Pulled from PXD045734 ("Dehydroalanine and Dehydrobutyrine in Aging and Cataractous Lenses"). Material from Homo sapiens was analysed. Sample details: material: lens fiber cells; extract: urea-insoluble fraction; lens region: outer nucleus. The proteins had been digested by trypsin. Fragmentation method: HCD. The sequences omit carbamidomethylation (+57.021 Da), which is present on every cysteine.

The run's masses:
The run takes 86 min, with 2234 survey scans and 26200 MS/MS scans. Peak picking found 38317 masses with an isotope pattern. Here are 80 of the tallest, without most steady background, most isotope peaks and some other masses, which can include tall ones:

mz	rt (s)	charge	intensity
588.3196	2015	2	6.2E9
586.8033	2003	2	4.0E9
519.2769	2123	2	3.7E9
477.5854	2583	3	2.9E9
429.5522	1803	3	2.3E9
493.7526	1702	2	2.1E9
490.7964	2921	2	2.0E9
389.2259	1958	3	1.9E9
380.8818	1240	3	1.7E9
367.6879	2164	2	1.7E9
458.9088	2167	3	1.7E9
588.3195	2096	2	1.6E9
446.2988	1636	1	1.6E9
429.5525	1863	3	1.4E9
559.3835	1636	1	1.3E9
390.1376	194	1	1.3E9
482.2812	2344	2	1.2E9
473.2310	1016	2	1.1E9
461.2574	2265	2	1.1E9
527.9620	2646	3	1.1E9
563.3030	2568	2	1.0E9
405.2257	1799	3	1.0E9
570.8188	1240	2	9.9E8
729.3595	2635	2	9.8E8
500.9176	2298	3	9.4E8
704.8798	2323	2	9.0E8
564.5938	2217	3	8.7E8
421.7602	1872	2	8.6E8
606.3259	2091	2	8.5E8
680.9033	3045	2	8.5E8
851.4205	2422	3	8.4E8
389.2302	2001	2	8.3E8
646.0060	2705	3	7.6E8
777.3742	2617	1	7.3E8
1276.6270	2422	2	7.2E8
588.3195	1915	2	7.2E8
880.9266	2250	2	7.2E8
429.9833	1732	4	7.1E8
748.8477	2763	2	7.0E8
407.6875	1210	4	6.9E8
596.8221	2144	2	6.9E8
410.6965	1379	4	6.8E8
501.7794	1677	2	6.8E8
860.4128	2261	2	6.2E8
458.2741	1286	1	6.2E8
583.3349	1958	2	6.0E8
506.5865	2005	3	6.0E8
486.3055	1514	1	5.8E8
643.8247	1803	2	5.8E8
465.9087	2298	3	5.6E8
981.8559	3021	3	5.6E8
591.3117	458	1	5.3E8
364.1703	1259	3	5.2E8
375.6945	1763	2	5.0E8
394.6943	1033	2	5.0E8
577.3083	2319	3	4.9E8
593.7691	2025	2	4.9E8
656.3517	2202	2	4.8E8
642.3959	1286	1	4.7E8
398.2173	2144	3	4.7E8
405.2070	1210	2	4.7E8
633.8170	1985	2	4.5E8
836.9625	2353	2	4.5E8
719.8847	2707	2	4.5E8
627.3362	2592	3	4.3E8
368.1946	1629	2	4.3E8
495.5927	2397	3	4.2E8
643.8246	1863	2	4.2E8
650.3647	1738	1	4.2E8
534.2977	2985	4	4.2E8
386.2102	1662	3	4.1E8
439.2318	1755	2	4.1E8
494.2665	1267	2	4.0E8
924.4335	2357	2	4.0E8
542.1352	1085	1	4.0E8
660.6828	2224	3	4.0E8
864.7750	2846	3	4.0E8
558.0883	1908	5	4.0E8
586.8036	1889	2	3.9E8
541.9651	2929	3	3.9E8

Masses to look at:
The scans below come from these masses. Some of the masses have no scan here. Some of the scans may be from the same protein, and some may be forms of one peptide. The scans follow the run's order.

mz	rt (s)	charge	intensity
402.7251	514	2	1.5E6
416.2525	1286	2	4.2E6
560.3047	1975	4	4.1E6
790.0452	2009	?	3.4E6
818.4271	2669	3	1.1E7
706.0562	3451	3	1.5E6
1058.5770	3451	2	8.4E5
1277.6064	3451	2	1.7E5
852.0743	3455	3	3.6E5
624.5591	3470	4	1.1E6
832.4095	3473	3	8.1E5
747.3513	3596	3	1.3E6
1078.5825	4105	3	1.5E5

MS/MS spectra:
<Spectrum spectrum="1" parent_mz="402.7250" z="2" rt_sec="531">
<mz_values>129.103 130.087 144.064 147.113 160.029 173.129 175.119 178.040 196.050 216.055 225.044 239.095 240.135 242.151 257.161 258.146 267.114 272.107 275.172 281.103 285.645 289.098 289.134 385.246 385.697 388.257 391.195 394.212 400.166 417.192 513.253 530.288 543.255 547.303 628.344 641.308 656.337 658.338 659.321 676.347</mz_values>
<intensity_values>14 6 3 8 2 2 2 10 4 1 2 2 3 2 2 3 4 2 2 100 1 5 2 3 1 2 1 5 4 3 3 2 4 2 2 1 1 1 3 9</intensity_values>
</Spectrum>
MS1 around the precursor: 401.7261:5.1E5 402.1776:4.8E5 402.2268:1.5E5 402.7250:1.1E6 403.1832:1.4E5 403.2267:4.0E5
Labelled peaks: no ion series assigned
Peptide matches: none found

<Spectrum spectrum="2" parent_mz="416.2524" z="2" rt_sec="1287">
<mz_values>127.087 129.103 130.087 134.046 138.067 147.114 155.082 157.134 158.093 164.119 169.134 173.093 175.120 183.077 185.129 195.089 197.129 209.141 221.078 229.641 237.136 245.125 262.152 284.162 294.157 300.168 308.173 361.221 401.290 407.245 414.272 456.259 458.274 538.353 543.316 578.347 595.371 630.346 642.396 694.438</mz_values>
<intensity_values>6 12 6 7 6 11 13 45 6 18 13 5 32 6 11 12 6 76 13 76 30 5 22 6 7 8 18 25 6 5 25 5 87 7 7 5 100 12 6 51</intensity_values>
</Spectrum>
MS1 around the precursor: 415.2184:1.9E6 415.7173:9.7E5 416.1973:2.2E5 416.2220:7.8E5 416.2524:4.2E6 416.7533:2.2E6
Labelled peaks: 158.093 is y1-NH3, 175.120 is y1, 209.141 is a2, 237.136 is b2, 294.157 is b3, 308.173 is internal-GHL, 401.290 is y3, 407.245 is p-H2O 2+, 538.353 is y4, 578.347 is y5-NH3, 595.371 is y5, 694.438 is y6
Peptide matches:
- HVGHLLR, probability 0.99
From: Glutathione synthetase (GSS, P48637)

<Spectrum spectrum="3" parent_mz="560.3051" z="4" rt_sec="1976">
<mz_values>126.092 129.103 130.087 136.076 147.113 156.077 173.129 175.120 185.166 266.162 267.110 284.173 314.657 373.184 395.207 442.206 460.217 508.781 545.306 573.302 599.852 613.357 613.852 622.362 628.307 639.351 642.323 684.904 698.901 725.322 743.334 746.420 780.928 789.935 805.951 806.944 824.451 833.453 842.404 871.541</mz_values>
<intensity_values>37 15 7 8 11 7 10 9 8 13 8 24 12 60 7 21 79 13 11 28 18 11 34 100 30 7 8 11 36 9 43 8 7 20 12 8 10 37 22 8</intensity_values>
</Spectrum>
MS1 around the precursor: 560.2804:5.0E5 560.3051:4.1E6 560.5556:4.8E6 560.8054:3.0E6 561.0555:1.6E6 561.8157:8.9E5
Labelled peaks: no ion series assigned
Peptide matches: none found

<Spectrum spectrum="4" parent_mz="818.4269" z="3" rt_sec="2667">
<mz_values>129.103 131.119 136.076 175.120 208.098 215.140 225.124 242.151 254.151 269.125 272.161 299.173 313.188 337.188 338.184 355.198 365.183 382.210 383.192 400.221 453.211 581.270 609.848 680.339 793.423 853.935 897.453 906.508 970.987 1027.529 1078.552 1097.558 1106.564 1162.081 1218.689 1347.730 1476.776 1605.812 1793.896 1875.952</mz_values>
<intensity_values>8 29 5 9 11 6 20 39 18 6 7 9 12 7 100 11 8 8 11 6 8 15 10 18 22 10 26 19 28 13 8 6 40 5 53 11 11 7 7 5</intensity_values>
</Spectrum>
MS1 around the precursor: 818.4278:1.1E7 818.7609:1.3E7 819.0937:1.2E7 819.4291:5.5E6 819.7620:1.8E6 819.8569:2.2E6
Labelled peaks: 136.076 is immonium Y, 175.120 is y1, 215.140 is internal-TL, 225.124 is b2-NH3, 242.151 is b2, 254.151 is internal-GTL-H2O, 272.161 is internal-GTL, 299.173 is b3, 313.188 is internal-PSK, 338.184 is y2, 382.210 is b4-H2O, 383.192 is b4-NH3, 400.221 is b4, 453.211 is y3, 581.270 is y4, 609.848 is y10 2+, 680.339 is y5, 793.423 is y6, 853.935 is y14 2+, 897.453 is y15 2+, 906.508 is y7, 970.987 is y16 2+, 1027.529 is y17 2+, 1097.558 is y19-H2O 2+, 1106.564 is y19 2+, 1162.081 is y20-NH3 2+, 1218.689 is y10, 1347.730 is y11, 1476.776 is y12, 1605.812 is y13, 1793.896 is y15
Peptide matches:
- LQGTLFSTEEEPSKLLVQN(deam)YR, probability 0.99
From: Carbonic anhydrase 14 (CA14, Q9ULX7)

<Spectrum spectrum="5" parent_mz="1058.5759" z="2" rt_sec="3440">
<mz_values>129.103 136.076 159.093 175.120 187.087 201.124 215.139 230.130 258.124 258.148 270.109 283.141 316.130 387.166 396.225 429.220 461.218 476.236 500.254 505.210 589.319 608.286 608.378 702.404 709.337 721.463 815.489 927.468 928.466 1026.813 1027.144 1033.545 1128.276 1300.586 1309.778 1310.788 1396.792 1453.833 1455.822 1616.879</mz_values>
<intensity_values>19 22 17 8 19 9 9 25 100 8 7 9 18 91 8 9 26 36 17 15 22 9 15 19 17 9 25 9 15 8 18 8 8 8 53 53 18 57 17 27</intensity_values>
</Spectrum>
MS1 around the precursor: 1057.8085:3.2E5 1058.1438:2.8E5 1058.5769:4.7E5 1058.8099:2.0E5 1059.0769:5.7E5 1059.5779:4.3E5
Labelled peaks: 129.103 is y1-H2O, 136.076 is immonium Y, 159.093 is immonium W, 230.130 is a2, 258.124 is b2, 258.148 is y2-H2O, 283.141 is internal-PNA, 316.130 is internal-WE, 387.166 is b3, 396.225 is internal-PNAL, 476.236 is y4, 500.254 is b4, 589.319 is y5, 608.378 is internal-PNALVL, 702.404 is y6, 815.489 is y7, 1309.778 is y12, 1310.788 is y12 isotope, 1396.792 is y13, 1453.833 is y14, 1616.879 is y15
Peptide matches:
- AWELYGSPNALVLLIAQ(deam)EK, probability 0.95
From: Glutathione synthetase (GSS, P48637)

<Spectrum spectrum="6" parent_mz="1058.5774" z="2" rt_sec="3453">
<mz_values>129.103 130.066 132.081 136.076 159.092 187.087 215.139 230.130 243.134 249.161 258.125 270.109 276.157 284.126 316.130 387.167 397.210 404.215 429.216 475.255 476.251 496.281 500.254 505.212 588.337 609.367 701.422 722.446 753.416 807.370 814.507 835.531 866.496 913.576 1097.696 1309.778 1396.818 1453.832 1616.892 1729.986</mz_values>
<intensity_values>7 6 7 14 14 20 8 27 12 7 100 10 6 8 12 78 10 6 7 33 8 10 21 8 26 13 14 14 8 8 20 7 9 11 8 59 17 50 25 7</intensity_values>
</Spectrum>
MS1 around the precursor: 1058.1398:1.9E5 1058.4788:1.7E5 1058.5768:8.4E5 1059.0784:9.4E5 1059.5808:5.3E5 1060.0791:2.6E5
The same precursor as scan 5 and at about the same time. A modification may sit on another residue here, which would move the fragments between the two sites. Recurring here: scan 5's b2, b3, b4, y12, y13, y14 and y15.
Labelled peaks: 129.103 is y1-H2O, 136.076 is immonium Y, 159.092 is immonium W, 215.139 is internal-EL-CO, 230.130 is a2, 243.134 is internal-EL, 258.125 is b2, 276.157 is y2, 284.126 is internal-PN(deam)A, 316.130 is internal-WE, 387.167 is b3, 397.210 is internal-PN(deam)AL, 404.215 is y3, 429.216 is internal-WEL, 475.255 is y4, 496.281 is internal-PN(deam)ALV, 500.254 is b4, 588.337 is y5, 609.367 is internal-PN(deam)ALVL, 701.422 is y6, 807.370 is b7, 814.507 is y7, 913.576 is y8, 1097.696 is y10, 1309.778 is y12, 1396.818 is y13, 1453.832 is y14, 1616.892 is y15, 1729.986 is y16
Peptide matches:
- AWELYGSPN(deam)ALVLLIAQEK, probability 0.98
From: Glutathione synthetase (GSS, P48637)

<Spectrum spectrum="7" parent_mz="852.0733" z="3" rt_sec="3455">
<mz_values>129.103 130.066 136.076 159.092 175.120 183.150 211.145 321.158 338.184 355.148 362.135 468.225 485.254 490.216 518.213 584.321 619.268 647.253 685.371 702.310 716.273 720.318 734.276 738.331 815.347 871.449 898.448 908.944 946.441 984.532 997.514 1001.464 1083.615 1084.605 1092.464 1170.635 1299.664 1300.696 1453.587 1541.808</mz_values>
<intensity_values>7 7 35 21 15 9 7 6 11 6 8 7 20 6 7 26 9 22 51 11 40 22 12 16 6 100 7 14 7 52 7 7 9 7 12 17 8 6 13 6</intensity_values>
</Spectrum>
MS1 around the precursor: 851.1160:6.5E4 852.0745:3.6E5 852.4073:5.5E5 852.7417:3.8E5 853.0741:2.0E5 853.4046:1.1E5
Labelled peaks: 136.076 is immonium Y, 159.092 is immonium W, 175.120 is y1, 321.158 is y2-NH3, 338.184 is y2, 355.148 is internal-PPC, 468.225 is y3-NH3, 485.254 is y3, 518.213 is internal-PPCY, 584.321 is y4, 619.268 is b6-H2O, 647.253 is internal-PPCYQ(deam), 685.371 is y5, 720.318 is b7-H2O, 738.331 is b7, 871.449 is y6, 908.944 is y14 2+, 984.532 is y7, 1001.464 is y16-NH3 2+, 1083.615 is y8, 1092.464 is b10, 1170.635 is y9, 1299.664 is y10, 1453.587 is b13-H2O
Peptide matches:
- YN(deam)GSLTTPPCYQ(deam)SVLWTVFYR, probability 0.95
From: Carbonic anhydrase 14 (CA14, Q9ULX7)

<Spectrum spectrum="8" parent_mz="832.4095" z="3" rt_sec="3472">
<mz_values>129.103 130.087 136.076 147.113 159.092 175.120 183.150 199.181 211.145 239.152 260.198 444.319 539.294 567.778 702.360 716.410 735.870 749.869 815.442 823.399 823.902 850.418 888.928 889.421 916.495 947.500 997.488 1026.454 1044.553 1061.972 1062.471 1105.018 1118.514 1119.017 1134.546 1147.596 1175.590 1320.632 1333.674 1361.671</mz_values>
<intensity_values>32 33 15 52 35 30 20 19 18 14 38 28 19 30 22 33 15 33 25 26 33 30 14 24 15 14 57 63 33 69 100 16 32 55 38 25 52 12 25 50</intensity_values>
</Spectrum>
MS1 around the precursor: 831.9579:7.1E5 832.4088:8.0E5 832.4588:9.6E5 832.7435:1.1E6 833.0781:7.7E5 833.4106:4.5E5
Labelled peaks: 129.103 is y1-H2O, 130.087 is y1-NH3, 136.076 is immonium Y, 147.113 is y1, 159.092 is immonium W, 239.152 is b2-NH3, 260.198 is y2, 444.319 is y4, 539.294 is b5, 567.778 is y9 2+, 702.360 is b6, 749.869 is b12 2+, 815.442 is b7, 823.399 is b13 2+, 823.902 is b13 2+ isotope, 850.418 is y7, 888.928 is b14 2+, 916.495 is b8, 997.488 is y8, 1026.454 is b16 2+, 1044.553 is b9, 1061.972 is b17 2+, 1062.471 is b17 2+ isotope, 1118.514 is b18 2+, 1119.017 is b18 2+ isotope, 1134.546 is y9, 1147.596 is a10, 1175.590 is b10, 1320.632 is y10, 1333.674 is a11, 1361.671 is b11
Peptide matches:
- VRGPEYLTQMWHFMCDALIK, probability 0.99
From: Importin-5 (IPO5, O00410)

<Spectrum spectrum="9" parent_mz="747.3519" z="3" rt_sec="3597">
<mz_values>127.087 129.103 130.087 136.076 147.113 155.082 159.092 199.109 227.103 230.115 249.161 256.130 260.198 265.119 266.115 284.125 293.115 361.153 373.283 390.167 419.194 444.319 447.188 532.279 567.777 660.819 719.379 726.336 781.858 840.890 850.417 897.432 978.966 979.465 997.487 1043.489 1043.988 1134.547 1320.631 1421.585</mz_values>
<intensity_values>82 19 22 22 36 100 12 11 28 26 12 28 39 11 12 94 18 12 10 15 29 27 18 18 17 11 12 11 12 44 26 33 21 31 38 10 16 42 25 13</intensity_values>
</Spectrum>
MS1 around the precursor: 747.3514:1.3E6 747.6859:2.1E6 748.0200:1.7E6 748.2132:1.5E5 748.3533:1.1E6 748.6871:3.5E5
Against scan 8, this peptide measures about 255.17 Da lighter. Shared peaks include that scan's y1, y2, y4, y7, y8, y9, y9 2+ and y10. Shifted by that mass: that scan's b5 to 284.125 (b3 here), b6 to 447.188 (b4 here).
Labelled peaks: 127.087 is a2, 129.103 is y1-H2O, 130.087 is y1-NH3, 136.076 is immonium Y, 147.113 is y1, 155.082 is b2, 159.092 is immonium W, 199.109 is internal-PE-CO, 227.103 is internal-PE, 230.115 is internal-TQ, 256.130 is a3, 260.198 is y2, 265.119 is internal-EY-CO, 266.115 is b3-H2O, 284.125 is b3, 293.115 is internal-EY, 361.153 is internal-TQM, 373.283 is y3, 390.167 is internal-PEY, 419.194 is a4, 444.319 is y4, 447.188 is b4, 567.777 is y9 2+, 660.819 is y10 2+, 719.379 is y6, 726.336 is y11 2+, 781.858 is y12-NH3 2+, 840.890 is y13 2+, 850.417 is y7, 897.432 is y14 2+, 978.966 is y15 2+, 979.465 is y15 2+ isotope, 997.487 is y8, 1043.489 is y16 2+, 1043.988 is y16 2+ isotope, 1134.547 is y9, 1320.631 is y10
Peptide matches:
- GPEYLTQMWHFMCDALIK, probability 0.99
From: Importin-5 (IPO5, O00410)

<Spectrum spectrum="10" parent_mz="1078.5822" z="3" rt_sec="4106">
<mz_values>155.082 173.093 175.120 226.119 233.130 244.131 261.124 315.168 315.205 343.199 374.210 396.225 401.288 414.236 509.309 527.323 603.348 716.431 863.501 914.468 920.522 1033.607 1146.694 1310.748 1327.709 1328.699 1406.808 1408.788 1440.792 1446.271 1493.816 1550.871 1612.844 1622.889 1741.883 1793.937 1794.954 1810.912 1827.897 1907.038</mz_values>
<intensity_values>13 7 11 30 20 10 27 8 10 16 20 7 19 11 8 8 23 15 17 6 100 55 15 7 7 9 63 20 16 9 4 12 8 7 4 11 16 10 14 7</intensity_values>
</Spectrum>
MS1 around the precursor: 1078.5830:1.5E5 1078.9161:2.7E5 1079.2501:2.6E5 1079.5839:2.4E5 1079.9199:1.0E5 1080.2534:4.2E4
Labelled peaks: 155.082 is b2-H2O, 173.093 is b2, 175.120 is y1, 226.119 is b3-H2O, 233.130 is internal-PY-CO, 244.131 is b3, 261.124 is internal-PY, 315.205 is a4, 343.199 is b4, 374.210 is internal-PYL, 396.225 is b5-H2O, 401.288 is y3, 414.236 is b5, 509.309 is b6-H2O, 527.323 is b6, 603.348 is y5, 716.431 is y6, 863.501 is y7, 914.468 is b19 2+, 920.522 is y8, 1033.607 is y9, 1146.694 is y10, 1327.709 is b13, 1406.808 is y12, 1440.792 is b14, 1446.271 is y27 2+, 1550.871 is y14, 1612.844 is b16, 1793.937 is y17, 1794.954 is y17 isotope, 1810.912 is b19-NH3, 1907.038 is y18
Peptide matches:
- ATAVALQSFTSHLLGDAGSPYLIGFISDLIR, probability 0.99
From: Sphingosine-1-phosphate transporter SPNS2 (SPNS2, Q8IVW8)

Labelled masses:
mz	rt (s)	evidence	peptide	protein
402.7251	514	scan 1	unknown	-
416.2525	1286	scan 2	HVGHLLR	GSS
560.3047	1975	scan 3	unknown	-
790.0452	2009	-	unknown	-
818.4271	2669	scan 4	LQGTLFSTEEEPSKLLVQN(deam)YR	CA14
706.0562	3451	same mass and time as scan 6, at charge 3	AWELYGSPN(deam)ALVLLIAQEK	GSS
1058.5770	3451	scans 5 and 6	AWELYGSPN(deam)ALVLLIAQEK	GSS
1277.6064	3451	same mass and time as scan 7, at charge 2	YN(deam)GSLTTPPCYQ(deam)SVLWTVFYR	CA14
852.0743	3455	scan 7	YN(deam)GSLTTPPCYQ(deam)SVLWTVFYR	CA14
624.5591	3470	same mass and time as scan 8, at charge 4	VRGPEYLTQMWHFMCDALIK	IPO5
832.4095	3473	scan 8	VRGPEYLTQMWHFMCDALIK	IPO5
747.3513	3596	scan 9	GPEYLTQMWHFMCDALIK	IPO5
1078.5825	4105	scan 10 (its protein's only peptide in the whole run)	ATAVALQSFTSHLLGDAGSPYLIGFISDLIR	SPNS2 (rests on one peptide)

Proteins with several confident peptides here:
- Scans 2, 5 and 6: 2 peptides of Glutathione synthetase (GSS, P48637). These scans cover residues 195-213 and 444-450 of its 474 residues.
- Scans 4 and 7: 2 peptides of Carbonic anhydrase 14 (CA14, Q9ULX7). These scans cover residues 212-232 and 244-264 of its 337 residues.
- Scans 8 and 9: 2 peptides of Importin-5 (IPO5, O00410). These scans cover residues 736-755 of its 1097 residues.